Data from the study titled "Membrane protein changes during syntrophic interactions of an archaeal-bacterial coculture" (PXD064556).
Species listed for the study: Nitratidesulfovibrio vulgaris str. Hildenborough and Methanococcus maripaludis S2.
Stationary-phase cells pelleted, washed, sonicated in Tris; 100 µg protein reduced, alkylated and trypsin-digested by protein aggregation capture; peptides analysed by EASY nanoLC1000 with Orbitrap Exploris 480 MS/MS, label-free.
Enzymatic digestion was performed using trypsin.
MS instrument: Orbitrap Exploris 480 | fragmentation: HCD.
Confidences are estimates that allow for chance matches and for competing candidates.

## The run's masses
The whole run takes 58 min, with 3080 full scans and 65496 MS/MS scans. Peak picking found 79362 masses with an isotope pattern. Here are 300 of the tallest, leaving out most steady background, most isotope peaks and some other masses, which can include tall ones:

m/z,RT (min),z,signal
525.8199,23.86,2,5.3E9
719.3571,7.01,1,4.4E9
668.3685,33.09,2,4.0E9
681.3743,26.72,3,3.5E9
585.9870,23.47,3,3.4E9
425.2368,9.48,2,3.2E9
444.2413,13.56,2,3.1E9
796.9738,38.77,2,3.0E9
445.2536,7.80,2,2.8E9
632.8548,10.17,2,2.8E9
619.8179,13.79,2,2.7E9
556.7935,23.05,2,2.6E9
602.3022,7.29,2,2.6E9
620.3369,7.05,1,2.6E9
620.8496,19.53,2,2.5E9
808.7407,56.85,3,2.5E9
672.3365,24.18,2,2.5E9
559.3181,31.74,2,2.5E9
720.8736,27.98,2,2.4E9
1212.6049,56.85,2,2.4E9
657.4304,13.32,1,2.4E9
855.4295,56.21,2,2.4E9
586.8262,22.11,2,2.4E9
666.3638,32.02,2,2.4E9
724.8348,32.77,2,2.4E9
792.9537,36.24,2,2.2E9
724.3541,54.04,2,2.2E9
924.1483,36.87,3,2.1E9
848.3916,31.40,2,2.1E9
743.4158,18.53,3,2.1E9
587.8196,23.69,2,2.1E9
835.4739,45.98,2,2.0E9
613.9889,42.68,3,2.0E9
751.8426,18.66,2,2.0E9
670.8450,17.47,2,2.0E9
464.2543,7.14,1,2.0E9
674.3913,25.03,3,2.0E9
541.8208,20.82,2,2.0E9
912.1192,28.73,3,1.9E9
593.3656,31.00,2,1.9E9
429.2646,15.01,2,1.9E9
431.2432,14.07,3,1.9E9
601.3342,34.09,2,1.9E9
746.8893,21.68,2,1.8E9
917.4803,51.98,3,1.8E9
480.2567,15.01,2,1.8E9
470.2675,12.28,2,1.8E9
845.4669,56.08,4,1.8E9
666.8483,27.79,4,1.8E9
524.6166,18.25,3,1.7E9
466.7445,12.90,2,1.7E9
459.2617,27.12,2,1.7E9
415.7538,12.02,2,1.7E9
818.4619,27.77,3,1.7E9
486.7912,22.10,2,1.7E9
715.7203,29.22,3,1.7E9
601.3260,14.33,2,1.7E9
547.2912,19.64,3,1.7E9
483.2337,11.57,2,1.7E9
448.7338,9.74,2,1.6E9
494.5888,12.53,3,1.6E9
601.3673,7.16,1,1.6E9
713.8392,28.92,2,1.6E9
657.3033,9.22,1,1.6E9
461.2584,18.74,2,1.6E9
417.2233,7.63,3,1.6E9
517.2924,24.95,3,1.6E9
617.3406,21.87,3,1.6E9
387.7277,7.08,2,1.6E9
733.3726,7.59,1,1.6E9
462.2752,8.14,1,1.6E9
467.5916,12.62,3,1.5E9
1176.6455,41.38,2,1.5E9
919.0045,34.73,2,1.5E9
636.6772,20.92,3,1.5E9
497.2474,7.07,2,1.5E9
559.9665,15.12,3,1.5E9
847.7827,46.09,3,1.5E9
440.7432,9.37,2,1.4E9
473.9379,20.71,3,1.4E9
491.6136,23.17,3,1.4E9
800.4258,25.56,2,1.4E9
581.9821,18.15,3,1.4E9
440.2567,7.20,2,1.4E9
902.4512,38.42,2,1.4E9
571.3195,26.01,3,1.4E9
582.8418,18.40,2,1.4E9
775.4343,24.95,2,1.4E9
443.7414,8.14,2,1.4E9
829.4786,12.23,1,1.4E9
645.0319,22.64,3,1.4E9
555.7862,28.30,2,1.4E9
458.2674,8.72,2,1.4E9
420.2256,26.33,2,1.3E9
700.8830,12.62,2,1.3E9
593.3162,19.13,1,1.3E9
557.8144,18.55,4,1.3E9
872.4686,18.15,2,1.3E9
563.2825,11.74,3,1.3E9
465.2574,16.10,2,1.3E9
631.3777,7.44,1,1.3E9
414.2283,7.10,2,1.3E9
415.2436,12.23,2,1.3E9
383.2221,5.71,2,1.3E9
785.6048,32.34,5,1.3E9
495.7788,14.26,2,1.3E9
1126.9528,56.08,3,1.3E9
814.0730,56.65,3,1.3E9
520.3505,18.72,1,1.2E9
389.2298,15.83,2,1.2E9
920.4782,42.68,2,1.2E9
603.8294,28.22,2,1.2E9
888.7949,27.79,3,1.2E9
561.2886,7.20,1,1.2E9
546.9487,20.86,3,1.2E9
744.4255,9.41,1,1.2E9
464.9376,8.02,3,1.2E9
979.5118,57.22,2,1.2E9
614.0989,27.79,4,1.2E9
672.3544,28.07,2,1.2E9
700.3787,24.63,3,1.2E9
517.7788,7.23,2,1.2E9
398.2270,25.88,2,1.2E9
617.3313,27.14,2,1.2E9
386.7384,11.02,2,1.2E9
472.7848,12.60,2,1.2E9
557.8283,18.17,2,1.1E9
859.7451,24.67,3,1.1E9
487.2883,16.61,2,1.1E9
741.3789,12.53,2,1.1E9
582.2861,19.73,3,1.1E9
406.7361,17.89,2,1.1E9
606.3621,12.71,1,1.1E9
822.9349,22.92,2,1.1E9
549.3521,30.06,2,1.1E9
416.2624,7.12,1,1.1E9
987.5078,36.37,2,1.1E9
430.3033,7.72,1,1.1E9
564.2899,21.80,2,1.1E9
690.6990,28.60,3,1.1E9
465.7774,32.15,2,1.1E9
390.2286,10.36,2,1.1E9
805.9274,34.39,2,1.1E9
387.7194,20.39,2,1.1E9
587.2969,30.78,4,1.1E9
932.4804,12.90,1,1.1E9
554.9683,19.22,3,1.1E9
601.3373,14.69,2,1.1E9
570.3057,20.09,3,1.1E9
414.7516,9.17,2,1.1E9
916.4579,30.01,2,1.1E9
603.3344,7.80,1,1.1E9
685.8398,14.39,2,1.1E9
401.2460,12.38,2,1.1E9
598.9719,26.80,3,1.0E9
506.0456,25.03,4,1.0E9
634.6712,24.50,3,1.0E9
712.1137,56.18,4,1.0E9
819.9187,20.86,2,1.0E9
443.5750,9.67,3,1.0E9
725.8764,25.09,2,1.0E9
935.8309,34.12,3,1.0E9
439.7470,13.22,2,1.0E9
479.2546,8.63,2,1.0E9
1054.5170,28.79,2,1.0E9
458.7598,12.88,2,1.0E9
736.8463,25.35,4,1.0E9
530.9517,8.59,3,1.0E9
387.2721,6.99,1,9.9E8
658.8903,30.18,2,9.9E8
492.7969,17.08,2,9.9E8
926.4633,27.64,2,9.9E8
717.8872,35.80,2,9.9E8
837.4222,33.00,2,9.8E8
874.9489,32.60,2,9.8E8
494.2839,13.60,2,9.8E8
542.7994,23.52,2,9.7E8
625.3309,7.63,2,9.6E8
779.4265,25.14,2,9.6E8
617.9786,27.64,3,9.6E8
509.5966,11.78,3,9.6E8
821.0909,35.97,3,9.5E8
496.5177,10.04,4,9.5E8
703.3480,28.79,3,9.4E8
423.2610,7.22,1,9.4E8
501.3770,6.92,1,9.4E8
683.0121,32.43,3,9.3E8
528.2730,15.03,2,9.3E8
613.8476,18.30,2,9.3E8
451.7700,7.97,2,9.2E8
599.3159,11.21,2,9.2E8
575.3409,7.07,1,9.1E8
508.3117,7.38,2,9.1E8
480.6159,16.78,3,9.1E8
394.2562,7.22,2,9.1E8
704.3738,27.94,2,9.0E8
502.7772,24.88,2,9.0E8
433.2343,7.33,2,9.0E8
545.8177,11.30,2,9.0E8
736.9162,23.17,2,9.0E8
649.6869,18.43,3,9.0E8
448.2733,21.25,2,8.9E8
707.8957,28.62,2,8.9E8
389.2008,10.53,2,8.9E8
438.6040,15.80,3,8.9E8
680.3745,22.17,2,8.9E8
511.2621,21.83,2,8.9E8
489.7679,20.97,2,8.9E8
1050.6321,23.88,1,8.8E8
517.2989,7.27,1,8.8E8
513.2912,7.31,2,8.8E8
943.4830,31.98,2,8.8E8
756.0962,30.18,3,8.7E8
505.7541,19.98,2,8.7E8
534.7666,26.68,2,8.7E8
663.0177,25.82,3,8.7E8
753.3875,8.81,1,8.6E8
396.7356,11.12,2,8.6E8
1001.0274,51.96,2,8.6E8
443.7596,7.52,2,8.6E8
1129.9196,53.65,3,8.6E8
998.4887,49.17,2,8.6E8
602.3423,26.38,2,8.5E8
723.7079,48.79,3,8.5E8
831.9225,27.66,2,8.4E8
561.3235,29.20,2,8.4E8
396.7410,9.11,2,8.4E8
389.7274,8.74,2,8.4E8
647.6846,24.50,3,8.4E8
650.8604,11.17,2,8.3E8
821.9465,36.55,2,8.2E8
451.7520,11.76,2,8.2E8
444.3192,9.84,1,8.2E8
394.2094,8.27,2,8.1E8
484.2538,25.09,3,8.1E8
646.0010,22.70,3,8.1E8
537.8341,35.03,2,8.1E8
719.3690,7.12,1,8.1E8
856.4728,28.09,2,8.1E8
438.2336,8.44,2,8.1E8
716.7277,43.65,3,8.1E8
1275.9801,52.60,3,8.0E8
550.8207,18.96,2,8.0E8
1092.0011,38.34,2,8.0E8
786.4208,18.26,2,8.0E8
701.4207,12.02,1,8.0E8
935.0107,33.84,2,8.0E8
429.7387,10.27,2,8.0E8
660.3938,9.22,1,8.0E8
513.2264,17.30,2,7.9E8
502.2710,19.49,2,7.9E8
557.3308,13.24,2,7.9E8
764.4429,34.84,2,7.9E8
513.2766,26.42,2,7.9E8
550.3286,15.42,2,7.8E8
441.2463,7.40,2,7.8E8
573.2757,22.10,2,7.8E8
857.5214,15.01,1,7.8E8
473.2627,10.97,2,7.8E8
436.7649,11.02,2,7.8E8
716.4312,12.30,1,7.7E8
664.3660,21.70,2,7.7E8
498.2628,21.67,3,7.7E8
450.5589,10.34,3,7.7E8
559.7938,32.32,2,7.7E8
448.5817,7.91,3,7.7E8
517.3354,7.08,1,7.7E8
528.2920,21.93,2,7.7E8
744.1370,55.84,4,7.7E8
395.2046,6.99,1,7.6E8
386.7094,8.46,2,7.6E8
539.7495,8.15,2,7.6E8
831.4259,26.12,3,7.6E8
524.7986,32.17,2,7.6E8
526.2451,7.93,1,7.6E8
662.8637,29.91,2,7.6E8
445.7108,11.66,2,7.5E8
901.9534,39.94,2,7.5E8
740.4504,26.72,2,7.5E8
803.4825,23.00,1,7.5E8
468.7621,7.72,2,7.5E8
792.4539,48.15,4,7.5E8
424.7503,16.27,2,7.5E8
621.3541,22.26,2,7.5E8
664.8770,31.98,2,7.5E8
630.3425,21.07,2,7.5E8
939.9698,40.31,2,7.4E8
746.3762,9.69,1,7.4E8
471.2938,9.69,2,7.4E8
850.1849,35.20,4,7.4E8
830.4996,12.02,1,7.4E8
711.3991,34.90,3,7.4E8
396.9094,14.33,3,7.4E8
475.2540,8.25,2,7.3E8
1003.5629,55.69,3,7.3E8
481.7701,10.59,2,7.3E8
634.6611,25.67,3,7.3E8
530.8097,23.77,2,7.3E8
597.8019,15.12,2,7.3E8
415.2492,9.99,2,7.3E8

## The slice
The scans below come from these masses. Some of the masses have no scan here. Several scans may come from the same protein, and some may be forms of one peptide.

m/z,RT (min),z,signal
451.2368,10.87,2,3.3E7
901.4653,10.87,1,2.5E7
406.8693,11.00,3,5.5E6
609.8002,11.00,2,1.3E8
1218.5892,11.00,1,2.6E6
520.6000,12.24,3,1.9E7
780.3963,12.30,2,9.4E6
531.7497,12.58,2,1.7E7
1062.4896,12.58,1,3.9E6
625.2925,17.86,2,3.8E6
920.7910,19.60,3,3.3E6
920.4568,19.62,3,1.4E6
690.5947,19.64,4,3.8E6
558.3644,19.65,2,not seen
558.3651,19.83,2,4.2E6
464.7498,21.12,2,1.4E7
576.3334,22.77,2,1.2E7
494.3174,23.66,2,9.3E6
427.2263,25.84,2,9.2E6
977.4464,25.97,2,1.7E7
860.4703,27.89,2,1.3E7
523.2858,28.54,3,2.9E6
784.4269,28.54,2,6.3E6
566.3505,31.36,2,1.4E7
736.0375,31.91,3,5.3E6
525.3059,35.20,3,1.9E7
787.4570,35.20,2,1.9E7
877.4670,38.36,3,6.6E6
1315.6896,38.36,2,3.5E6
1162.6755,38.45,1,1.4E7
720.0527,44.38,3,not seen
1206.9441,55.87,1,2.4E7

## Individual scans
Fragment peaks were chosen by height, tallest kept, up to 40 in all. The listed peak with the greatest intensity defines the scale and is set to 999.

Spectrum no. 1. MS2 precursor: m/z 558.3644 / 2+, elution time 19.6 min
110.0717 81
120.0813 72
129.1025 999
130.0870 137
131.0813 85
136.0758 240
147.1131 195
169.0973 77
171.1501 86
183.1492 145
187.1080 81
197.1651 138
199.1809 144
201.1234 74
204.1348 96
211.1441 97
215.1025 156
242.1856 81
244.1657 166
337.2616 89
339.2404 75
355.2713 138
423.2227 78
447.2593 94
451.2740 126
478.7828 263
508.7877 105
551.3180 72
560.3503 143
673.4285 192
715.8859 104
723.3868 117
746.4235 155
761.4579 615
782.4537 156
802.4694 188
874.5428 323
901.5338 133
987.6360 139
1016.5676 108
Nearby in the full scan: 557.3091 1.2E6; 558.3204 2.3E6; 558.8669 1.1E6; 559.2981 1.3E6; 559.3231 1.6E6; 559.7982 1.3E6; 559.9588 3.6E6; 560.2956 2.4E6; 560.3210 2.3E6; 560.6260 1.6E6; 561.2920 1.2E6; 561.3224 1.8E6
What each peak is: y1 +K at 147.1131, y3 +FE at 423.2227, y4 +K at 551.3180, y6 +PI at 761.4579, y7 +L at 874.5428, y8 +L at 987.6360, b2 +KL at 242.1856, b3 +L at 355.2713, y1-18 at 129.1025, y1-17 at 130.0870, b3-18 at 337.2616, internal PIK at 339.2404, imm. F at 120.0813
Sequence: KLLPIKFEK [0.99]

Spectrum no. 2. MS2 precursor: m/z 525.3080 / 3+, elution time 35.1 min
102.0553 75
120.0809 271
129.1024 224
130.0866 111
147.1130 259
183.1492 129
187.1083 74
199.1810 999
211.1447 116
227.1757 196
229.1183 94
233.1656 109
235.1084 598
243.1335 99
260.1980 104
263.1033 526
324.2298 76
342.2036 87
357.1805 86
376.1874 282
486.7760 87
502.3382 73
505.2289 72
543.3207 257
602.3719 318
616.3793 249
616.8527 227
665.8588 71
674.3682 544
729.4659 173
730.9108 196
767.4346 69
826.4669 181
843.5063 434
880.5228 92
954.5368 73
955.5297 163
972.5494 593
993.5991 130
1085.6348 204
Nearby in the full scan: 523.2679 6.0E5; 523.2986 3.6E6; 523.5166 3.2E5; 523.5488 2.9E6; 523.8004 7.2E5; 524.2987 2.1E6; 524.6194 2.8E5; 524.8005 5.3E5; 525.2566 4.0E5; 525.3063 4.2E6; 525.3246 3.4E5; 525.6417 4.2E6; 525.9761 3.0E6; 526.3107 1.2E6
What each peak is: y1 +K at 147.1130, y2 +I at 260.1980, y4 +NK at 502.3382, y5 +N at 616.3793, y6 +L at 729.4659, y7 +N at 843.5063, y8 +E at 972.5494, y8^2 at 486.7760, y9 +L at 1085.6348, y9^2 at 543.3207, y10^2 +F at 616.8527, y11^2 +D at 674.3682, y12^2 +I at 730.9108, b2 +II at 227.1757, b3 +D at 342.2036, y1-18 at 129.1024, y1-17 at 130.0866, y8-18 at 954.5368, y8-17 at 955.5297, y11-17^2 at 665.8588, a2 at 199.1810, internal ID at 229.1183, internal DF-28 at 235.1084, internal LE at 243.1335, internal DF at 263.1033, internal LEN at 357.1805, internal IDF at 376.1874, internal DFLE at 505.2289, imm. E at 102.0553, imm. F at 120.0809
Sequence: IIDFLENLNNKIK [0.50]; or LIDFLENLNNKIK [0.50]

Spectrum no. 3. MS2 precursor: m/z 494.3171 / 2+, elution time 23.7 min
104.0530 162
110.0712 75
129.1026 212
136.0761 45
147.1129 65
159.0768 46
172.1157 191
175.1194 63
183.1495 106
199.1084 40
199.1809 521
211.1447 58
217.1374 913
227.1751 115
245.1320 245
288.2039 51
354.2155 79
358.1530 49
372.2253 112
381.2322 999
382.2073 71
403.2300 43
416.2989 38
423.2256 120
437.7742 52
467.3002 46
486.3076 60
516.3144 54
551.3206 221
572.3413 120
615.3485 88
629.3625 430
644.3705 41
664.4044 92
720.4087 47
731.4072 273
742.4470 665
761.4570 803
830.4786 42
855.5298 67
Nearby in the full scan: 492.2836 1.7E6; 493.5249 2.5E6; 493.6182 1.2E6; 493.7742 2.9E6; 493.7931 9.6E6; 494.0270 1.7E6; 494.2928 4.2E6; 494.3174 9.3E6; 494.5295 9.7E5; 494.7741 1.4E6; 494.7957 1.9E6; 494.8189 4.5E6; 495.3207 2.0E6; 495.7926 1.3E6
Relative to scan 1, the neutral mass is about 128.09 Da lighter. Shared peaks include that scan's y1, y3, y4 and y6. Moved by the same mass: scan 1's b3 to 227.1751 (b2 here).
What each peak is: y1 +K at 147.1129, y3 +FE at 423.2256, y4 +K at 551.3206, y5 +I at 664.4044, y6 +P at 761.4570, y6^2 at 381.2322, y7^2 +L at 437.7742, b2 +LL at 227.1751, y1-18 at 129.1026, y6-18^2 at 372.2253, a2 at 199.1809, internal LP-28 at 183.1495, internal LP at 211.1447, internal PIKF at 486.3076, internal PIKFE at 615.3485
Sequence: LLPIKFEK [0.98]
Likely also present: TGVSQLLDR (2+, m/z 494.78): b2 at 159.0768, y1 at 175.1194, y3 at 403.2300, y4 at 516.3144, y5 at 644.3705, y6 at 731.4072, y7 at 830.4786

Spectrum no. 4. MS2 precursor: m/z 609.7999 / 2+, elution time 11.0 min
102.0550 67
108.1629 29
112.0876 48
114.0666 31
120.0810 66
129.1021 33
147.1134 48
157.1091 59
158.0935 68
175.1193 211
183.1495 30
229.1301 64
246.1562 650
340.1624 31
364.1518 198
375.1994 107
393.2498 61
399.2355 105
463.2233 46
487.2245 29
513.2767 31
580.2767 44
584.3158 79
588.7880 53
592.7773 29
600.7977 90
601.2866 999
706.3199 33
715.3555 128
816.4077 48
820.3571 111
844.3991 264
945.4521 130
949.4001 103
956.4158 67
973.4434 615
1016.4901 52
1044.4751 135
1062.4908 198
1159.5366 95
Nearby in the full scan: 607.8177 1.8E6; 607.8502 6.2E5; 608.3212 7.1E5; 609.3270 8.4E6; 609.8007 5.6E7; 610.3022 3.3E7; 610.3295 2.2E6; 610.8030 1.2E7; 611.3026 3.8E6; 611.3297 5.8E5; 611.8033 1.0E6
What each peak is: y1 +R at 175.1193, y2 +A at 246.1562, y3 +E at 375.1994, y6 +AME at 706.3199, y7 +N at 820.3571, y8 +E at 949.4001, y9 +I at 1062.4908, b3 +RIE at 399.2355, b4 +N at 513.2767, b5 +A at 584.3158, b6 +M at 715.3555, b7 +E at 844.3991, b8 +E at 973.4434, b8^2 at 487.2245, b9 +A at 1044.4751, y1-18 at 157.1091, y1-17 at 158.0935, y2-17 at 229.1301, b8-17 at 956.4158, a7 at 816.4077, a8 at 945.4521, a9 at 1016.4901, p-18^2 at 600.7977, p-17^2 at 601.2866, imm. E at 102.0550, imm. R-17 at 112.0876
Sequence: RIENAMEEAR [0.99]

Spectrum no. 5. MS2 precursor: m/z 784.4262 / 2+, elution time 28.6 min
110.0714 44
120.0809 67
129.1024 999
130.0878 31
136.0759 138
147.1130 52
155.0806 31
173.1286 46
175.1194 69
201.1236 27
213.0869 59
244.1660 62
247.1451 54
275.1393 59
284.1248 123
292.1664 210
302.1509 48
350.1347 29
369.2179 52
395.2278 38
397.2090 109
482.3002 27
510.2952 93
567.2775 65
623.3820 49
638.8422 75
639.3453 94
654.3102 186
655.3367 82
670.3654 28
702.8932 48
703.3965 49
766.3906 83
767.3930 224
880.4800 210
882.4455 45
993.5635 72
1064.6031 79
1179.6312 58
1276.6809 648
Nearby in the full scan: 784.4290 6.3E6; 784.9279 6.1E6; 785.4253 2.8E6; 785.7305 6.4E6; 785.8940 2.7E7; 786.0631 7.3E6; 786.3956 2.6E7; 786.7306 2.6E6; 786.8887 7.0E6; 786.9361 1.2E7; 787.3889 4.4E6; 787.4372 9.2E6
What each peak is: y1 +K at 147.1130, y3 +FT at 395.2278, y5 +GD at 567.2775, y6 +S at 654.3102, y7 +I at 767.3930, y8 +L at 880.4800, y9 +I at 993.5635, y10 +A at 1064.6031, y11 +D at 1179.6312, y12 +P at 1276.6809, y12^2 at 638.8422, y13^2 +K at 702.8932, b2 +YK at 292.1664, y1-18 at 129.1024, y1-17 at 130.0878, b2-17 at 275.1393, internal IS-28 at 173.1286, internal IS at 201.1236, internal PD at 213.0869, internal PDA at 284.1248, internal PDAI at 397.2090, internal PDAIL at 510.2952, internal PDAILI at 623.3820, imm. F at 120.0809, imm. Y at 136.0759, y12^2 iso1 at 639.3453, y13^2 iso1 at 703.3965
Sequence: YKPDAILISGDFTK [0.99]

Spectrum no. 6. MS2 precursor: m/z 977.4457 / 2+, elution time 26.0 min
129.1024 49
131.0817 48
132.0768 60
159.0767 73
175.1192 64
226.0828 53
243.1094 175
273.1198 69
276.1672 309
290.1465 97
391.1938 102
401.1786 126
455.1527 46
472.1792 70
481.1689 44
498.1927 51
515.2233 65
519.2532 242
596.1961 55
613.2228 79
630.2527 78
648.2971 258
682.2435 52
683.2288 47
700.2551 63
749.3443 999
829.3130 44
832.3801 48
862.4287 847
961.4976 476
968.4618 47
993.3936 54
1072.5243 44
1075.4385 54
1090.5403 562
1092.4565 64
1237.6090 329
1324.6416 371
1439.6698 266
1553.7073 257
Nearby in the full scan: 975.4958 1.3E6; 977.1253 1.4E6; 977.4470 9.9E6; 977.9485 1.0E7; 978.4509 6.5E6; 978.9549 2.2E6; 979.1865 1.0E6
What each peak is: y1 +R at 175.1192, y2 +T at 276.1672, y3 +D at 391.1938, y4 +Q at 519.2532, y5 +E at 648.2971, y6 +T at 749.3443, y7 +I at 862.4287, y8 +V at 961.4976, y9 +E at 1090.5403, y10 +F at 1237.6090, y11 +S at 1324.6416, y12 +D at 1439.6698, y13 +N at 1553.7073, b2 +SA at 159.0767, b3 +N at 273.1198, b4 +Q at 401.1786, b5 +N at 515.2233, b6 +D at 630.2527, b9 +SFE at 993.3936, b10 +V at 1092.4565, y9-18 at 1072.5243, y14-18^2 at 832.3801, b5-17 at 498.1927, b6-17 at 613.2228, b7-17 at 700.2551, b10-17 at 1075.4385, a2 at 131.0817, internal NQ at 243.1094, internal NQND at 472.1792
Sequence: SANQNDSFEVITEQDTR [0.99]

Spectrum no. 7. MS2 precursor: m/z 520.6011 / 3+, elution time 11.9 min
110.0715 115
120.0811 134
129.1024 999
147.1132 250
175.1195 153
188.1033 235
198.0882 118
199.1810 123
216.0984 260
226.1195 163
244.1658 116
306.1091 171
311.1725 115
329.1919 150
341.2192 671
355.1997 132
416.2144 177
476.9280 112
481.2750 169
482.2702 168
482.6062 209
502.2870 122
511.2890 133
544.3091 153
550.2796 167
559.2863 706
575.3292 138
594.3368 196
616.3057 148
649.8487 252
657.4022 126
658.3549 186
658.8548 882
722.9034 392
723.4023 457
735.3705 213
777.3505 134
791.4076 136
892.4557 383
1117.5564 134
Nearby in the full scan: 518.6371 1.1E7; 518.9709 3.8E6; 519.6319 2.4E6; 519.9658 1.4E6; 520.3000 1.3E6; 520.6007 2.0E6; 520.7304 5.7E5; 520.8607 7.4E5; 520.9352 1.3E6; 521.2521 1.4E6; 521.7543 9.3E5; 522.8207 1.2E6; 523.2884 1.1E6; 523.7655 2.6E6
What each peak is: y1 +K at 147.1132, y2 +P at 244.1658, y3 +P at 341.2192, y5 +PH at 575.3292, y7 +DT at 791.4076, y8 +T at 892.4557, y10 +PQ at 1117.5564, y10^2 at 559.2863, y11^2 +N at 616.3057, b2 +NT at 216.0984, y1-18 at 129.1024, y10-18^2 at 550.2796, b2-18 at 198.0882, b3-18 at 311.1725, a2 at 188.1033, imm. H at 110.0715
Sequence: NTINPQTDTPHPPK [0.99]

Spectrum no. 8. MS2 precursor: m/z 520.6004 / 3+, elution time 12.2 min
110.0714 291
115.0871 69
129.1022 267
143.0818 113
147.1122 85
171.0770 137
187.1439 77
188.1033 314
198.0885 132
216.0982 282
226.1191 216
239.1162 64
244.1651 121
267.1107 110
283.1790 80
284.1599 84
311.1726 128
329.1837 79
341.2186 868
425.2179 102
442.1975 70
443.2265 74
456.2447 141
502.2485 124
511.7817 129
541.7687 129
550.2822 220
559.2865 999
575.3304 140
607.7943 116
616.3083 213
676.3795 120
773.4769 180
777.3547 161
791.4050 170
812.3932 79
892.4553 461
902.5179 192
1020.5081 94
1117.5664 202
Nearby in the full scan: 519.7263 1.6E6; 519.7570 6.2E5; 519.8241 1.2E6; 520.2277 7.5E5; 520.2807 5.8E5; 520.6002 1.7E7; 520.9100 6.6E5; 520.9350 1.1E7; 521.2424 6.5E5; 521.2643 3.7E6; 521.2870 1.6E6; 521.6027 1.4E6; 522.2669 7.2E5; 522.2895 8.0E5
The same precursor as scan 7 and at about the same time. Recurring here: scan 7's y2, y3, y5, y7, y8, y10, y10^2 and y11^2.
What each peak is: y1 +K at 147.1122, y2 +P at 244.1651, y3 +P at 341.2186, y5 +PH at 575.3304, y6 +T at 676.3795, y7 +D at 791.4050, y8 +T at 892.4553, y9 +Q at 1020.5081, y10 +P at 1117.5664, y10^2 at 559.2865, y11^2 +N at 616.3083, b2 +NT at 216.0982, b3 +I at 329.1837, b4 +N at 443.2265, y1-18 at 129.1022, y9-17^2 at 502.2485, y10-18^2 at 550.2822, y11-17^2 at 607.7943, b2-18 at 198.0885, b3-18 at 311.1726, b4-18 at 425.2179, a2 at 188.1033, internal PQ at 226.1191, internal PQTD at 442.1975, imm. H at 110.0714
Sequence: NTINPQTDTPHPPK [0.99]

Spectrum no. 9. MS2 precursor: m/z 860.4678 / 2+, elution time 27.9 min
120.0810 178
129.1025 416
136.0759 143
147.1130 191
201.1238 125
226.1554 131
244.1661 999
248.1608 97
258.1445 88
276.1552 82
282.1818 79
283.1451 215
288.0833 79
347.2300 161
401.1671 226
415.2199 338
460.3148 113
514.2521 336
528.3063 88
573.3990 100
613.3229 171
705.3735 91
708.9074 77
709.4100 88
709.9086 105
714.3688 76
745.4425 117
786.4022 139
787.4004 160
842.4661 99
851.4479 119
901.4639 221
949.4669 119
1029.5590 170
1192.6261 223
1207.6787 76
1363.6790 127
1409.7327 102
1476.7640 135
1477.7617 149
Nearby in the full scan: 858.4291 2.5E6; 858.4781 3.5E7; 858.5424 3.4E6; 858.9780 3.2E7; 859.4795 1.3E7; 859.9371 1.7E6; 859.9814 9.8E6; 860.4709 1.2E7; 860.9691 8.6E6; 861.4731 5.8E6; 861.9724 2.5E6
What each peak is: y1 +K at 147.1130, y2 +P at 244.1661, y8 at 901.4639, y9 +K at 1029.5590, y10 +Y at 1192.6261, b2 +LS at 201.1238, b4 +VD at 415.2199, b5 +I at 528.3063, b12 at 1363.6790, b13 +I at 1476.7640, y1-18 at 129.1025, y2-18 at 226.1554, b3-18 at 282.1818, imm. Y at 136.0759, b13 iso1 at 1477.7617
Sequence: LSVDIYKSAEEQIPK [0.50]; or ISVDIYKSAEEQIPK [0.50]

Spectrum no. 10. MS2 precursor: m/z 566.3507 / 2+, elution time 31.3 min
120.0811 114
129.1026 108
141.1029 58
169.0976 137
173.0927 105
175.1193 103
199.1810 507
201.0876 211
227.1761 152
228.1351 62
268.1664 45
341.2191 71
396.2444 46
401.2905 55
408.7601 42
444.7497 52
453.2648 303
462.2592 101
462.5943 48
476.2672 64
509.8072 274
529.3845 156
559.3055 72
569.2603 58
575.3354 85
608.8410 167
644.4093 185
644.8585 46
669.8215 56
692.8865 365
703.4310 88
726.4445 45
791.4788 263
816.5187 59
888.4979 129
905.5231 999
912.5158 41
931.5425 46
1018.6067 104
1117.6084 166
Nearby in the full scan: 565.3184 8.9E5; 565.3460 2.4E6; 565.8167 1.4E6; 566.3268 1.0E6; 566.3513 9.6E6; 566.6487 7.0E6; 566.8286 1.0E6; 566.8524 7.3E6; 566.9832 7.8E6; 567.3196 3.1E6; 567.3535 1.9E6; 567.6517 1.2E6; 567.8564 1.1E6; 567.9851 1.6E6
What each peak is: y1 +R at 175.1193, y3 +LL at 401.2905, y4 +K at 529.3845, y5 +D at 644.4093, y6 +F at 791.4788, y6^2 at 396.2444, y7 +N at 905.5231, y7^2 at 453.2648, y8 +I at 1018.6067, y8^2 at 509.8072, b2 +II at 227.1761, b3 +N at 341.2191, y7-17 at 888.4979, y7-17^2 at 444.7497, a2 at 199.1810, internal IN at 228.1351, imm. F at 120.0811
Sequence: IINFDKLLR [0.99]
Likely also present: AEIPAVGEDIKVMGLR (3+, m/z 566.65): b2 at 201.0876, y4 at 476.2672, y5 at 575.3354, y6 at 703.4310, y7 at 816.5187, y8 at 931.5425, y10 at 1117.6084

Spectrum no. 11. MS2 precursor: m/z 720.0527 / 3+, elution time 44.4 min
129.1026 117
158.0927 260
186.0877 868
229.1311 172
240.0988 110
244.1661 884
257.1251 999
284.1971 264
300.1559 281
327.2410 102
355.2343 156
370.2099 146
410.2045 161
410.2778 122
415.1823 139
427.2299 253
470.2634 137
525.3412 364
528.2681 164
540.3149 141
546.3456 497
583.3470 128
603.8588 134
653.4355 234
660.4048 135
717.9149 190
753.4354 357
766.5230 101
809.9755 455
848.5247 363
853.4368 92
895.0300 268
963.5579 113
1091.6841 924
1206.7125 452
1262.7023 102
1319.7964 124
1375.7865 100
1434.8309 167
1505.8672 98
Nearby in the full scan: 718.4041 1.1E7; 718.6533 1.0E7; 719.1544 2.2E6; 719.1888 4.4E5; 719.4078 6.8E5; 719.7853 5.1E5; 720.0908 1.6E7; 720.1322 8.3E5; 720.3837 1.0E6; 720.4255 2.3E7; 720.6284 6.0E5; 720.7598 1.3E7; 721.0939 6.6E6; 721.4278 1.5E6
What each peak is: no ion series assigned
Sequence: unassigned
Seems to contain ions of: NAALGILADIDPDLIKPAIPK (3+, m/z 720.09): b2 at 186.0877, y2 at 244.1661, b3 at 257.1251, b4 at 370.2099, b5 at 427.2299, y5 at 525.3412, b6 at 540.3149, y6 at 653.4355, y7 at 766.5230, y10 at 1091.6841, y11 at 1206.7125, y12 at 1319.7964, y14 at 1505.8672

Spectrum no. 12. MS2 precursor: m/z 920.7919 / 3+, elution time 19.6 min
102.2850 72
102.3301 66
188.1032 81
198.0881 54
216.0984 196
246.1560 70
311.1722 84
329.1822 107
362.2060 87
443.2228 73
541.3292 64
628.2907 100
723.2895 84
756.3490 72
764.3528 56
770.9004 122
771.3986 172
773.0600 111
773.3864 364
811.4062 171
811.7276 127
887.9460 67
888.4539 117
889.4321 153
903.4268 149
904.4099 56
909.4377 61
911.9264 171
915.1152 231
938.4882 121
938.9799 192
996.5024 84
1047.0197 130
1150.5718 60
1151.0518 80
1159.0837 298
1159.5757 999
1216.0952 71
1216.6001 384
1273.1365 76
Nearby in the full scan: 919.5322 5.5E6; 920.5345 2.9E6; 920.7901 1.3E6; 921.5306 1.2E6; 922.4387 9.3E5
What each peak is: y2 +AR at 246.1560, y3^2 +E at 188.1032, y15^2 at 888.4539, y16^2 +T at 938.9799, y17^2 +D at 996.5024, y18^2 +T at 1047.0197, y20^2 +PQ at 1159.5757, y21^2 +N at 1216.6001, y22^2 +I at 1273.1365, b2 +NT at 216.0984, b3 +I at 329.1822, b4 +N at 443.2228, b14^2 at 771.3986, y20-18^2 at 1150.5718, y20-17^2 at 1151.0518, b2-18 at 198.0881, b3-18 at 311.1722, p-17^3 at 915.1152
Sequence: NTINPQTDTPHPPKRIEN[+0.9840]AMEEAR [0.35]; or something else [0.65]

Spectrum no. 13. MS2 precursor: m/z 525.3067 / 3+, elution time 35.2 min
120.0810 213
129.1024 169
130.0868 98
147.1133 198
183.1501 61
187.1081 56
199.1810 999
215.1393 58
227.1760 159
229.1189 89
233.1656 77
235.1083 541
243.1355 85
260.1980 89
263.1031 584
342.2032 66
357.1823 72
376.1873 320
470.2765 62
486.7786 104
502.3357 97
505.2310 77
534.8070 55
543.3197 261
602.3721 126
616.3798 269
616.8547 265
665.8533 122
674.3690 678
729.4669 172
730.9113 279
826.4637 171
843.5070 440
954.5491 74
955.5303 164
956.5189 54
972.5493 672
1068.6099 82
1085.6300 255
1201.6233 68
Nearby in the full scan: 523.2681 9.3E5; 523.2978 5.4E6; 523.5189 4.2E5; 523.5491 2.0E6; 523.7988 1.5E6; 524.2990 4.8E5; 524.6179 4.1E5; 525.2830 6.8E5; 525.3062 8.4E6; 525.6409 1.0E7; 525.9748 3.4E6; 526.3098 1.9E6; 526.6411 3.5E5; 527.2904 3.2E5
What each peak is: y1 +K at 147.1133, y2 +I at 260.1980, y4 +NK at 502.3357, y5 +N at 616.3798, y6 +L at 729.4669, y7 +N at 843.5070, y8 +E at 972.5493, y8^2 at 486.7786, y9 +L at 1085.6300, y9^2 at 543.3197, y10^2 +F at 616.8547, y11^2 +D at 674.3690, y12^2 +I at 730.9113, b2 +II at 227.1760, b3 +D at 342.2032, y1-18 at 129.1024, y1-17 at 130.0868, y8-17 at 955.5303, y9-17 at 1068.6099, y9-17^2 at 534.8070, y11-17^2 at 665.8533, a2 at 199.1810, internal LE-28 at 215.1393, internal ID at 229.1189, internal DF-28 at 235.1083, internal LE at 243.1355, internal DF at 263.1031, internal IDF at 376.1873, internal LNNK at 470.2765, internal DFLE at 505.2310, imm. F at 120.0810
Sequence: IIDFLENLNNKIK [0.50]; or LIDFLENLNNKIK [0.50]

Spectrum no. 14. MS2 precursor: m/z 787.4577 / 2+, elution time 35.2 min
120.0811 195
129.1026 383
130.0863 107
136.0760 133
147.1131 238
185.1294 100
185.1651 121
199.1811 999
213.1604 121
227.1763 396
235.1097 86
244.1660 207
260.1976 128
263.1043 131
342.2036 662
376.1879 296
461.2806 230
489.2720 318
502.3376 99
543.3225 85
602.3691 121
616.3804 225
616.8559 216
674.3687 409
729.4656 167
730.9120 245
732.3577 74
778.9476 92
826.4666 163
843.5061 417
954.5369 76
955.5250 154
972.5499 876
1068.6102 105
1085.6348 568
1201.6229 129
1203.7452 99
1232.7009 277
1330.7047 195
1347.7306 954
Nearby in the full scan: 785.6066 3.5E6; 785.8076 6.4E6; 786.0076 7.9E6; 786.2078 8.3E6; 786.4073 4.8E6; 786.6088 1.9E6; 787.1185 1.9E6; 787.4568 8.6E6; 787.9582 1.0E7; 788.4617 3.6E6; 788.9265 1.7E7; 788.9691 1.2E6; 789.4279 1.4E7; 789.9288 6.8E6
What each peak is: y1 +K at 147.1131, y2 +I at 260.1976, y4 +NK at 502.3376, y5 +N at 616.3804, y6 +L at 729.4656, y7 +N at 843.5061, y8 +E at 972.5499, y9 +L at 1085.6348, y9^2 at 543.3225, y10 +F at 1232.7009, y10^2 at 616.8559, y11 +D at 1347.7306, y11^2 at 674.3687, y12^2 +I at 730.9120, b2 +II at 227.1763, b3 +D at 342.2036, b4 +F at 489.2720, y1-18 at 129.1026, y1-17 at 130.0863, y8-18 at 954.5369, y8-17 at 955.5250, y9-17 at 1068.6102, y11-17 at 1330.7047, a2 at 199.1811, a4 at 461.2806, p-17^2 at 778.9476, internal DF-28 at 235.1097, internal DF at 263.1043, internal IDF at 376.1879, imm. F at 120.0811
Sequence: IIDFLENLNNKIK [0.50]; or LIDFLENLNNKIK [0.50]

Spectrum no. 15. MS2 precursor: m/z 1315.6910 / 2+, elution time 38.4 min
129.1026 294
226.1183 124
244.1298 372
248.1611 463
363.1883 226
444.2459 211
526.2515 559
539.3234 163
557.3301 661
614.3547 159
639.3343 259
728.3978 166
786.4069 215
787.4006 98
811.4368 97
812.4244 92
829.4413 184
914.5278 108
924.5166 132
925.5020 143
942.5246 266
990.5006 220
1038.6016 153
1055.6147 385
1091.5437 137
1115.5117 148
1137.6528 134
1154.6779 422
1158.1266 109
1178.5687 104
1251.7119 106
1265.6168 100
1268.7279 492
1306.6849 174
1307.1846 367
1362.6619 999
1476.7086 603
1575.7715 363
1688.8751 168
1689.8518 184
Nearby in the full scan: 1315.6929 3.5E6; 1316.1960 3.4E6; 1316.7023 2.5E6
What each peak is: y2 +TK at 248.1611, y3 +D at 363.1883, y4 +Y at 526.2515, y5 +I at 639.3343, y6 +F at 786.4069, y8 +GF at 990.5006, y9 +T at 1091.5437, y10 +S at 1178.5687, y11 +S at 1265.6168, y12 +P at 1362.6619, y13 +N at 1476.7086, y14 +V at 1575.7715, y15 +I at 1688.8751, y21^2 at 1158.1266, b4 at 444.2459, b5 +I at 557.3301, b6 +G at 614.3547, b7 +N at 728.3978, b8 +T at 829.4413, b9 +L at 942.5246, b10 +I at 1055.6147, b11 +V at 1154.6779, b12 +N at 1268.7279, y1-18 at 129.1026, b5-18 at 539.3234, b8-18 at 811.4368, b8-17 at 812.4244, b9-18 at 924.5166, b9-17 at 925.5020, b10-17 at 1038.6016, b11-17 at 1137.6528, b12-17 at 1251.7119, a9 at 914.5278, p-18^2 at 1306.6849, p-17^2 at 1307.1846, internal DK at 244.1298
Sequence: SIDKIGNTLIVNPSSTGFFIYDTK [0.99]

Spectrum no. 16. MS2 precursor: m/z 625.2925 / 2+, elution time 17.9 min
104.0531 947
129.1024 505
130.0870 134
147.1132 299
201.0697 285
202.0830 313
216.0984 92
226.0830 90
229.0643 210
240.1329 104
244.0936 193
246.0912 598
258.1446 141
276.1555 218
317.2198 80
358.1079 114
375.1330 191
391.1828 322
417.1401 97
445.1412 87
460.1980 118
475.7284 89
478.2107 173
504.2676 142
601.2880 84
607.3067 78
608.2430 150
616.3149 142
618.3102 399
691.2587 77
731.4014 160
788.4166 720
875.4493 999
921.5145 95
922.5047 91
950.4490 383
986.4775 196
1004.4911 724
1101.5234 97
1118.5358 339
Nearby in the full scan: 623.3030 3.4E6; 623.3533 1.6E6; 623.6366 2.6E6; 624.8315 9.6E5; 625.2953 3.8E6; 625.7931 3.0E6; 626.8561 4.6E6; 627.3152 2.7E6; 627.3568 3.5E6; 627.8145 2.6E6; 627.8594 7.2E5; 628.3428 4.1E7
What each peak is: y1 +K at 147.1132, y2 +E at 276.1555, y3 +D at 391.1828, y4 +I at 504.2676, y5 +N at 618.3102, y6 +L at 731.4014, y7 +G at 788.4166, y8 +S at 875.4493, y9 +E at 1004.4911, y10 +N at 1118.5358, b2 +MN at 246.0912, b3 +E at 375.1330, y1-18 at 129.1024, y1-17 at 130.0870, y2-18 at 258.1446, y5-17 at 601.2880, y9-18 at 986.4775, b2-17 at 229.0643, b3-17 at 358.1079, b4-17 at 445.1412, internal NE-28 at 216.0984, internal NE-18 at 226.0830, internal NE at 244.0936, imm. M at 104.0531
Sequence: MNESGLNIDEK [0.99]

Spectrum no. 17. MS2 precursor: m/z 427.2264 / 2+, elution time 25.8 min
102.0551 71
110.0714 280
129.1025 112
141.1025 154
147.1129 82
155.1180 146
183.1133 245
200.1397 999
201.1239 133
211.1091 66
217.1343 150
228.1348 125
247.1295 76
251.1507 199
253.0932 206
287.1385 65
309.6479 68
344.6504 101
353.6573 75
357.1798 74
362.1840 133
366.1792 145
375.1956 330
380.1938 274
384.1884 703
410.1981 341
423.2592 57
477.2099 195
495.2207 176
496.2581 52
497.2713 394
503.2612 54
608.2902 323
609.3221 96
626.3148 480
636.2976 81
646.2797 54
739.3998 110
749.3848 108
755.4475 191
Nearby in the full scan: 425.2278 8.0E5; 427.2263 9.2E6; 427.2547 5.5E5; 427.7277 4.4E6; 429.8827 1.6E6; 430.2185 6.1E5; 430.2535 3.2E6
What each peak is: y2 +DL at 247.1295, y3 +H at 384.1884, y4 +I at 497.2713, y5 +E at 626.3148, y6 +L at 739.3998, b2 +NL at 228.1348, b3 +E at 357.1798, y3-18 at 366.1792, b2-17 at 211.1091, a2 at 200.1397, internal IH at 251.1507, internal HD at 253.0932, internal EIH-18 at 362.1840, internal EIH at 380.1938, internal EIHD at 495.2207, imm. E at 102.0551, imm. H at 110.0714
Sequence: NLEIHDL [0.99]

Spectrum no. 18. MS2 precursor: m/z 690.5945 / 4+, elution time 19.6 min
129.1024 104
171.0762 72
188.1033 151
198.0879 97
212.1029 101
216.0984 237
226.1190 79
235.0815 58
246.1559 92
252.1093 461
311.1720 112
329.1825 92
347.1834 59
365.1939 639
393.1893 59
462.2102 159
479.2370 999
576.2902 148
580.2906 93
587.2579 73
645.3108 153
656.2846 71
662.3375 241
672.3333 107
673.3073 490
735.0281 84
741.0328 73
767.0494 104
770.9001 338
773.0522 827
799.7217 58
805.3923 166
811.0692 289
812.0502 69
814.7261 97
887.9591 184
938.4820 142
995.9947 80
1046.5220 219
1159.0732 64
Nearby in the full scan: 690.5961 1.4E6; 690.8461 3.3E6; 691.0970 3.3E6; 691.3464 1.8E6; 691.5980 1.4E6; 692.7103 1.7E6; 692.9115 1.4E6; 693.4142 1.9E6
Relative to scan 8, this peptide measures about 1199.57 Da heavier. Shared peaks include scan 8's b2 and b3. Shifted by that mass, divided by the ion's charge: that scan's y10^2 to 1159.0732 (y20^2 here).
What each peak is: y2 +AR at 246.1559, y3^2 +E at 188.1033, y13^2 at 770.9001, y15^2 +PH at 887.9591, y16^2 +T at 938.4820, y17^2 +D at 995.9947, y18^2 +T at 1046.5220, y20^2 +PQ at 1159.0732, y20^3 at 773.0522, y21^3 +N at 811.0692, b2 +NT at 216.0984, b3 +I at 329.1825, b2-18 at 198.0879, b3-18 at 311.1720
Sequence: NTINPQTDTPHPPKRIENAMEEAR [0.90]

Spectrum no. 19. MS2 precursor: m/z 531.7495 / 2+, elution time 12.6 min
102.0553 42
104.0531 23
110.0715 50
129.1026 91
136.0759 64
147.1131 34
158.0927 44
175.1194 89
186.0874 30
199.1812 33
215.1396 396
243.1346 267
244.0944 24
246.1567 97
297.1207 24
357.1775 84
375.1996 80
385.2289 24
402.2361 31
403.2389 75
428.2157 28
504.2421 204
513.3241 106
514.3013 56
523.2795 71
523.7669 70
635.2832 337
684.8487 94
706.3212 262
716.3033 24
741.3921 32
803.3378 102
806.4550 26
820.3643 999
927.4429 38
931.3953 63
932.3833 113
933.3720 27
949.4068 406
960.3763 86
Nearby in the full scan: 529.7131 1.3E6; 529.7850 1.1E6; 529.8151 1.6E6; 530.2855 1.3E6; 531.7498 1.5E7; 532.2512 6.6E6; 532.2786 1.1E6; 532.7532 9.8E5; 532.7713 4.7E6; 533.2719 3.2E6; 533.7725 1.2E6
Against scan 4, the neutral mass is about 156.10 Da lighter. Shared peaks include scan 4's y1, y2, y3, y6, y7 and y8. Moved by the same mass: scan 4's b3 to 243.1346 (b2 here), b4 to 357.1775 (b3 here), b5 to 428.2157 (b4 here).
What each peak is: y1 +R at 175.1194, y2 +A at 246.1567, y3 +E at 375.1996, y4 +E at 504.2421, y5 +M at 635.2832, y6 +A at 706.3212, y7 +N at 820.3643, y8 +E at 949.4068, b2 +IE at 243.1346, b3 +N at 357.1775, b4 +A at 428.2157, y1-17 at 158.0927, y7-17 at 803.3378, y8-18 at 931.3953, y8-17 at 932.3833, a2 at 215.1396, internal NA at 186.0874, internal EN at 244.0944, imm. E at 102.0553, imm. M at 104.0531
Sequence: IENAMEEAR [0.99]

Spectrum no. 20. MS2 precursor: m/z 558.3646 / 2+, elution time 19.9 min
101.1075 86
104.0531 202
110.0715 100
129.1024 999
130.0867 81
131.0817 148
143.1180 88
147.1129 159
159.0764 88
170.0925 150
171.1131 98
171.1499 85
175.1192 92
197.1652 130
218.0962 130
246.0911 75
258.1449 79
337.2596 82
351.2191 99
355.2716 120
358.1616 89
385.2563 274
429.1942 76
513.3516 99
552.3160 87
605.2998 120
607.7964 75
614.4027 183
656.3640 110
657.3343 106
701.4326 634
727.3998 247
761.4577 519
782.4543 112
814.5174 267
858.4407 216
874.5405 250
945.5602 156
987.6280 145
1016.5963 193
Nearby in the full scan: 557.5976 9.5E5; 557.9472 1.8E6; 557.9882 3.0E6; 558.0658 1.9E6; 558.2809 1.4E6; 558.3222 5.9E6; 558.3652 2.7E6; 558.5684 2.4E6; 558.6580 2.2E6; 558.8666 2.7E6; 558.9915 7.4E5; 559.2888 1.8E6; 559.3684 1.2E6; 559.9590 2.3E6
Same precursor as scan 1 and at about the same time. Shared peaks include scan 1's b3, y1, y6, y7 and y8.
What each peak is: y1 +K at 147.1129, y6 at 761.4577, y7 +L at 874.5405, y8 +L at 987.6280, b3 +KLL at 355.2716, y1-18 at 129.1024, y1-17 at 130.0867, y2-18 at 258.1449, b3-18 at 337.2596, a1 at 101.1075
Sequence: KLLPIKFEK [0.99]
Likely also present: KAVEEVAMISTKPLR (3+, m/z 557.99): y1 at 175.1192, y3 at 385.2563, y4 at 513.3516, y5 at 614.4027, b6 at 656.3640, y6 at 701.4326, b7 at 727.3998, y7 at 814.5174, b8 at 858.4407, y8 at 945.5602, y9 at 1016.5963

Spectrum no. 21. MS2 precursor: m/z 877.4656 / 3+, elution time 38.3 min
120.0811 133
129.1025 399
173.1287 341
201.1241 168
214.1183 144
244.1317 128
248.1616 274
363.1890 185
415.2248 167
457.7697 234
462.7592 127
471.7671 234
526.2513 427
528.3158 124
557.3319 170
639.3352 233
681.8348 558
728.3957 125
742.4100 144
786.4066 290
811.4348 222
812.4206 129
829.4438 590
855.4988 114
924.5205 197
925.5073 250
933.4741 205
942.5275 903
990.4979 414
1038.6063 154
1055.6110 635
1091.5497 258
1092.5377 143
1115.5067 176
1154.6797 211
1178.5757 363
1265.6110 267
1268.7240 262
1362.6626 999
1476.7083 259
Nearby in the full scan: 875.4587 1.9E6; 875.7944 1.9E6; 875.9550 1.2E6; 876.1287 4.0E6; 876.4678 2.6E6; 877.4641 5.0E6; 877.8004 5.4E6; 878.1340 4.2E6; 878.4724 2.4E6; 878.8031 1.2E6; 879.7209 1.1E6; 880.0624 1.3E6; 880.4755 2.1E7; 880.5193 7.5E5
The same neutral mass as scan 15, at another charge and at about the same time. Shared peaks include that scan's y5, y6, y8, y9, y10, y11, y12 and y13.
What each peak is: y2 +TK at 248.1616, y3 +D at 363.1890, y4 +Y at 526.2513, y5 +I at 639.3352, y6 +F at 786.4066, y7 +F at 933.4741, y8 +G at 990.4979, y9 +T at 1091.5497, y10 +S at 1178.5757, y11 +S at 1265.6110, y12 +P at 1362.6626, y12^2 at 681.8348, y13 +N at 1476.7083, b2 +SI at 201.1241, b5 +DKI at 557.3319, b7 +GN at 728.3957, b8 +T at 829.4438, b8^2 at 415.2248, b9 +L at 942.5275, b9^2 at 471.7671, b10 +I at 1055.6110, b10^2 at 528.3158, b11 +V at 1154.6797, b12 +N at 1268.7240, y1-18 at 129.1025, b8-18 at 811.4348, b8-17 at 812.4206, b9-18 at 924.5205, b9-17 at 925.5073, b9-18^2 at 462.7592, a2 at 173.1287, internal VN at 214.1183, internal DK at 244.1317, imm. F at 120.0811
Sequence: SIDKIGNTLIVNPSSTGFFIYDTK [0.99]

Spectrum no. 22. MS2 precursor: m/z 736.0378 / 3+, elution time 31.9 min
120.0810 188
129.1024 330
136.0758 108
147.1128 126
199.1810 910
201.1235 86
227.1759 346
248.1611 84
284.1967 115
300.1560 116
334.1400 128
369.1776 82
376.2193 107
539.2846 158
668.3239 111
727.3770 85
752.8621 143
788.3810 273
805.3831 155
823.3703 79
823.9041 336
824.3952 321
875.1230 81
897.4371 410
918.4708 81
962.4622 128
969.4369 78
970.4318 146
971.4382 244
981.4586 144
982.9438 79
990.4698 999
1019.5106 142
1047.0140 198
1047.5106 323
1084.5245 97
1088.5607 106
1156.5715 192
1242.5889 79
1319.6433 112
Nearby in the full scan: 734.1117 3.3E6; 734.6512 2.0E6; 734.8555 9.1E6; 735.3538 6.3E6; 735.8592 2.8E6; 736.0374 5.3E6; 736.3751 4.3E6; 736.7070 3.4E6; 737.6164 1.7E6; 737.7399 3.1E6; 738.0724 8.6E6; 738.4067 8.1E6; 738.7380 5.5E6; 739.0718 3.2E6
What each peak is: y1 +K at 147.1128, y2 +T at 248.1611, y4 +GA at 376.2193, y5 +Y at 539.2846, y6 +E at 668.3239, y7 +H at 805.3831, y8 +L at 918.4708, y9 +T at 1019.5106, y10 +H at 1156.5715, y11 +Y at 1319.6433, y13^2 +NA at 752.8621, y14^2 +A at 788.3810, y15^2 +A at 823.9041, y16^2 +F at 897.4371, y18^2 +GE at 990.4698, y19^2 +L at 1047.0140, b2 +IL at 227.1759, b3 +G at 284.1967, y1-18 at 129.1024, y18-18^2 at 981.4586, a2 at 199.1810, internal LGE at 300.1560, internal GEF at 334.1400, imm. F at 120.0810, imm. Y at 136.0758, y19^2 iso1 at 1047.5106
Sequence: ILGEFAANAYHTLHEYGATK [0.99]

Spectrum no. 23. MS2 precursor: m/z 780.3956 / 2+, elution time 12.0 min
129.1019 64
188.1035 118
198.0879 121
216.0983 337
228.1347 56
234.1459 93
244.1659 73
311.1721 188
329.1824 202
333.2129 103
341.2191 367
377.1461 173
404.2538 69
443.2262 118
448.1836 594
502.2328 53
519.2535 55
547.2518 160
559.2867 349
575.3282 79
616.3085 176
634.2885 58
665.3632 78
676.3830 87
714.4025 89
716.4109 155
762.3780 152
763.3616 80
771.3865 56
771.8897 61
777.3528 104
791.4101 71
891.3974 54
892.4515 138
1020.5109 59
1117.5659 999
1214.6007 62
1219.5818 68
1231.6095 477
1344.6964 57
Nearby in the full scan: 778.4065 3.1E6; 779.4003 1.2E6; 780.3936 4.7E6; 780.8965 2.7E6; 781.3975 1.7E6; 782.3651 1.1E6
Same neutral mass as scan 8, in a different charge state and at about the same time. Recurring here: that scan's y5, y6, y7, y8, y9, y10, y10^2 and y11^2.
What each peak is: y2 +PK at 244.1659, y3 +P at 341.2191, y5 +PH at 575.3282, y6 +T at 676.3830, y7 +D at 791.4101, y8 +T at 892.4515, y9 +Q at 1020.5109, y10 +P at 1117.5659, y10^2 at 559.2867, y11 +N at 1231.6095, y11^2 at 616.3085, y12 +I at 1344.6964, b2 +NT at 216.0983, b3 +I at 329.1824, b4 +N at 443.2262, b11 at 1219.5818, y1-18 at 129.1019, b2-18 at 198.0879, b3-18 at 311.1721, a2 at 188.1035, p-18^2 at 771.3865, p-17^2 at 771.8897, internal IN at 228.1347
Sequence: NTINPQTDTPHPPK [0.99]

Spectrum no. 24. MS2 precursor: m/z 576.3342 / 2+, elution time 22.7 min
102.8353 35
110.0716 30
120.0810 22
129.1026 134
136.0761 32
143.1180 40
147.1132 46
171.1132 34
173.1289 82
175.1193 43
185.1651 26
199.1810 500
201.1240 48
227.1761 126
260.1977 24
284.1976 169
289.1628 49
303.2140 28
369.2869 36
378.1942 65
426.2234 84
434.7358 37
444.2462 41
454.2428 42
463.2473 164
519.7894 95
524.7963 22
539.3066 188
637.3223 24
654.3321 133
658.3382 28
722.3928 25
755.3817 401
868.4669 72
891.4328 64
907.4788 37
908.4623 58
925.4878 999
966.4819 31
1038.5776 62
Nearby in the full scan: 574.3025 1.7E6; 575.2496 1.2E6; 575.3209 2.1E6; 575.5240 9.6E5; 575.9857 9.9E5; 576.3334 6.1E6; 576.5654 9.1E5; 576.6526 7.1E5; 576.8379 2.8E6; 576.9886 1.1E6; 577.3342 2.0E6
What each peak is: y1 +R at 175.1193, y2 +N at 289.1628, y3 +H at 426.2234, y4 +L at 539.3066, y5 +D at 654.3321, y6 +T at 755.3817, y6^2 at 378.1942, y7 +L at 868.4669, y7^2 at 434.7358, y8 +G at 925.4878, y8^2 at 463.2473, y9 +I at 1038.5776, y9^2 at 519.7894, b2 +LI at 227.1761, b3 +G at 284.1976, y8-18 at 907.4788, y8-17 at 908.4623, y8-18^2 at 454.2428, a2 at 199.1810, internal IG-28 at 143.1180, internal IG at 171.1132, imm. H at 110.0716
Sequence: LIGLTDLHNR [0.35]; or IIGLTDIHNR [0.30]; or IIGLTDLHNR [0.30]

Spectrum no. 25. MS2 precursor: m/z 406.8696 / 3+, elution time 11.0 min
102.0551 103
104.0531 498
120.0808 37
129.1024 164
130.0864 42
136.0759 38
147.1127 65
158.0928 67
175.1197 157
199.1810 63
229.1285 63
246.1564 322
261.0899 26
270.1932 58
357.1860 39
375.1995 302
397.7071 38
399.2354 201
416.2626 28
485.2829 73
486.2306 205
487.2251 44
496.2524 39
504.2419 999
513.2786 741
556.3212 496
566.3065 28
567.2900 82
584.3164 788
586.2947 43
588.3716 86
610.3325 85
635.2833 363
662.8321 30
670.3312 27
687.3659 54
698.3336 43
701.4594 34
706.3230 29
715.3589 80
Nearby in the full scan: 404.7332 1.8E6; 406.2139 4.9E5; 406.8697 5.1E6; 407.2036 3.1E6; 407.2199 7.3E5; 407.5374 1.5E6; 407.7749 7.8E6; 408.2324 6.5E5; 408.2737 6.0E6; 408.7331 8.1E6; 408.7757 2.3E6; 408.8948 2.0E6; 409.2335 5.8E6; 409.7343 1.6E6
Same neutral mass as scan 4, at another charge and at about the same time. Shared peaks include that scan's b4, b5, b6, b8^2, y1, y2, y3 and y6.
What each peak is: y1 +R at 175.1197, y2 +A at 246.1564, y3 +E at 375.1995, y4 +E at 504.2419, y5 +M at 635.2833, y6 +A at 706.3230, b2 +RI at 270.1932, b3 +E at 399.2354, b4 +N at 513.2786, b5 +A at 584.3164, b6 +M at 715.3589, b8^2 +EE at 487.2251, y1-17 at 158.0928, y2-17 at 229.1285, y3-18 at 357.1860, y4-18 at 486.2306, b4-17 at 496.2524, b5-18 at 566.3065, b5-17 at 567.2900, b6-17 at 698.3336, a4 at 485.2829, a5 at 556.3212, a6 at 687.3659, internal ME at 261.0899, imm. E at 102.0551, imm. M at 104.0531
Sequence: RIENAMEEAR [0.99]

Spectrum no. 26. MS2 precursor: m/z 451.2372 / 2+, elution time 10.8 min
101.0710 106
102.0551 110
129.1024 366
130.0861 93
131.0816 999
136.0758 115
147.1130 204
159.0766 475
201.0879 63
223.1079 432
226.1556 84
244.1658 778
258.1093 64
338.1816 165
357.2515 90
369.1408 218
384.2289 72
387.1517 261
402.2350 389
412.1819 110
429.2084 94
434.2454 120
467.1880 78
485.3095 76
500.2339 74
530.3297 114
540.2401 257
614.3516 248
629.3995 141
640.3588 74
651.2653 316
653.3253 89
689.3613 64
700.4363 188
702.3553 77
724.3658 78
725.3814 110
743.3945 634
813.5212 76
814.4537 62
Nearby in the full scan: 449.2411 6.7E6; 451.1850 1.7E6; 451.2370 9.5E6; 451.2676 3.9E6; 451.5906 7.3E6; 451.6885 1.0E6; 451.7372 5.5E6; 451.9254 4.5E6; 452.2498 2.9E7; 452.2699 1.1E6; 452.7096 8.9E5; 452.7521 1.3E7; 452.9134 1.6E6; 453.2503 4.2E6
What each peak is: y1 +K at 147.1130, y2 +P at 244.1658, y3 +I at 357.2515, y4 +Q at 485.3095, y5 +E at 614.3516, y6 +E at 743.3945, b2 +SA at 159.0766, y1-18 at 129.1024, y1-17 at 130.0861, y2-18 at 226.1556, y6-18 at 725.3814, a2 at 131.0816, internal AE at 201.0879, internal EQ at 258.1093, internal EEQ-18 at 369.1408, internal EEQ at 387.1517, internal EEQI at 500.2339, imm. Q at 101.0710, imm. E at 102.0551
Sequence: SAEEQIPK [0.99]

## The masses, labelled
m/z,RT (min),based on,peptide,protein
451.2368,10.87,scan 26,SAEEQIPK,Ribosome maturation protein SDO1 (Q6M0M0)
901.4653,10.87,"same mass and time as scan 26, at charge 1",SAEEQIPK,Ribosome maturation protein SDO1 (Q6M0M0)
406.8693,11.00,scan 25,RIENAMEEAR,Ribosome maturation protein SDO1 (Q6M0M0)
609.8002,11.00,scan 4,RIENAMEEAR,Ribosome maturation protein SDO1 (Q6M0M0)
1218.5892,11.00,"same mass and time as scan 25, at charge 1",RIENAMEEAR,Ribosome maturation protein SDO1 (Q6M0M0)
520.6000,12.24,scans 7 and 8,NTINPQTDTPHPPK,Ribosome maturation protein SDO1 (Q6M0M0)
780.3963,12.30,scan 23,NTINPQTDTPHPPK,Ribosome maturation protein SDO1 (Q6M0M0)
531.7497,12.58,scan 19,IENAMEEAR,Ribosome maturation protein SDO1 (Q6M0M0)
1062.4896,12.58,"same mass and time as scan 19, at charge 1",IENAMEEAR,Ribosome maturation protein SDO1 (Q6M0M0)
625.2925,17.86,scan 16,MNESGLNIDEK,Calcineurin-like phosphoesterase domain-containing protein (Q6LWM5)
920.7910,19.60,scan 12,NTINPQTDTPHPPKRIEN[+0.9840]AMEEAR (only a guess),"Ribosome maturation protein SDO1 (Q6M0M0), if the peptide is right"
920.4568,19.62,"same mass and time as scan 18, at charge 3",NTINPQTDTPHPPKRIENAMEEAR,Ribosome maturation protein SDO1 (Q6M0M0)
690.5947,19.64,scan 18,NTINPQTDTPHPPKRIENAMEEAR,Ribosome maturation protein SDO1 (Q6M0M0)
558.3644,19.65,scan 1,KLLPIKFEK,Ribosome maturation protein SDO1 (Q6M0M0)
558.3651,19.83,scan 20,KLLPIKFEK,Ribosome maturation protein SDO1 (Q6M0M0)
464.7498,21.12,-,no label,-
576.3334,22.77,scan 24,LIGLTDLHNR (I or L uncertain),Calcineurin-like phosphoesterase domain-containing protein (Q6LWM5)
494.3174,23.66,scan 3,LLPIKFEK,Ribosome maturation protein SDO1 (Q6M0M0)
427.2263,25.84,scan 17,NLEIHDL,Calcineurin-like phosphoesterase domain-containing protein (Q6LWM5)
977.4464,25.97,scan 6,SANQNDSFEVITEQDTR,Calcineurin-like phosphoesterase domain-containing protein (Q6LWM5)
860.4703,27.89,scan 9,LSVDIYKSAEEQIPK (I or L uncertain),Ribosome maturation protein SDO1 (Q6M0M0)
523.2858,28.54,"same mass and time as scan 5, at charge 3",YKPDAILISGDFTK,Calcineurin-like phosphoesterase domain-containing protein (Q6LWM5)
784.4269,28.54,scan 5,YKPDAILISGDFTK,Calcineurin-like phosphoesterase domain-containing protein (Q6LWM5)
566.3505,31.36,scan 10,IINFDKLLR,Calcineurin-like phosphoesterase domain-containing protein (Q6LWM5)
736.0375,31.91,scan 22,ILGEFAANAYHTLHEYGATK,Ribosome maturation protein SDO1 (Q6M0M0)
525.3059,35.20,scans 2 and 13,IIDFLENLNNKIK (I or L uncertain),Calcineurin-like phosphoesterase domain-containing protein (Q6LWM5)
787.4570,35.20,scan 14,IIDFLENLNNKIK (I or L uncertain),Calcineurin-like phosphoesterase domain-containing protein (Q6LWM5)
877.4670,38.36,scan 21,SIDKIGNTLIVNPSSTGFFIYDTK,Calcineurin-like phosphoesterase domain-containing protein (Q6LWM5)
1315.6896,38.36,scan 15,SIDKIGNTLIVNPSSTGFFIYDTK,Calcineurin-like phosphoesterase domain-containing protein (Q6LWM5)
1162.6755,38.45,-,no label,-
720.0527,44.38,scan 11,no label,-
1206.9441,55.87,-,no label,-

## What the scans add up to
- Scans 1, 3, 4, 7, 8, 9, 18, 19, 20, 22, 23, 25 and 26: 9 peptides of Ribosome maturation protein SDO1 (MMP0250, Q6M0M0). These scans cover residues 110-148, 155-163 and 170-189 of its 234 residues. Scan 12 may belong here too.
- Scans 2, 5, 6, 10, 13, 14, 15, 16, 17, 21 and 24: 8 peptides of Calcineurin-like phosphoesterase domain-containing protein (MMP1684, Q6LWM5). These scans cover residues 3-35, 41-70, 87-97, 195-218 and 221-227 of its 227 residues.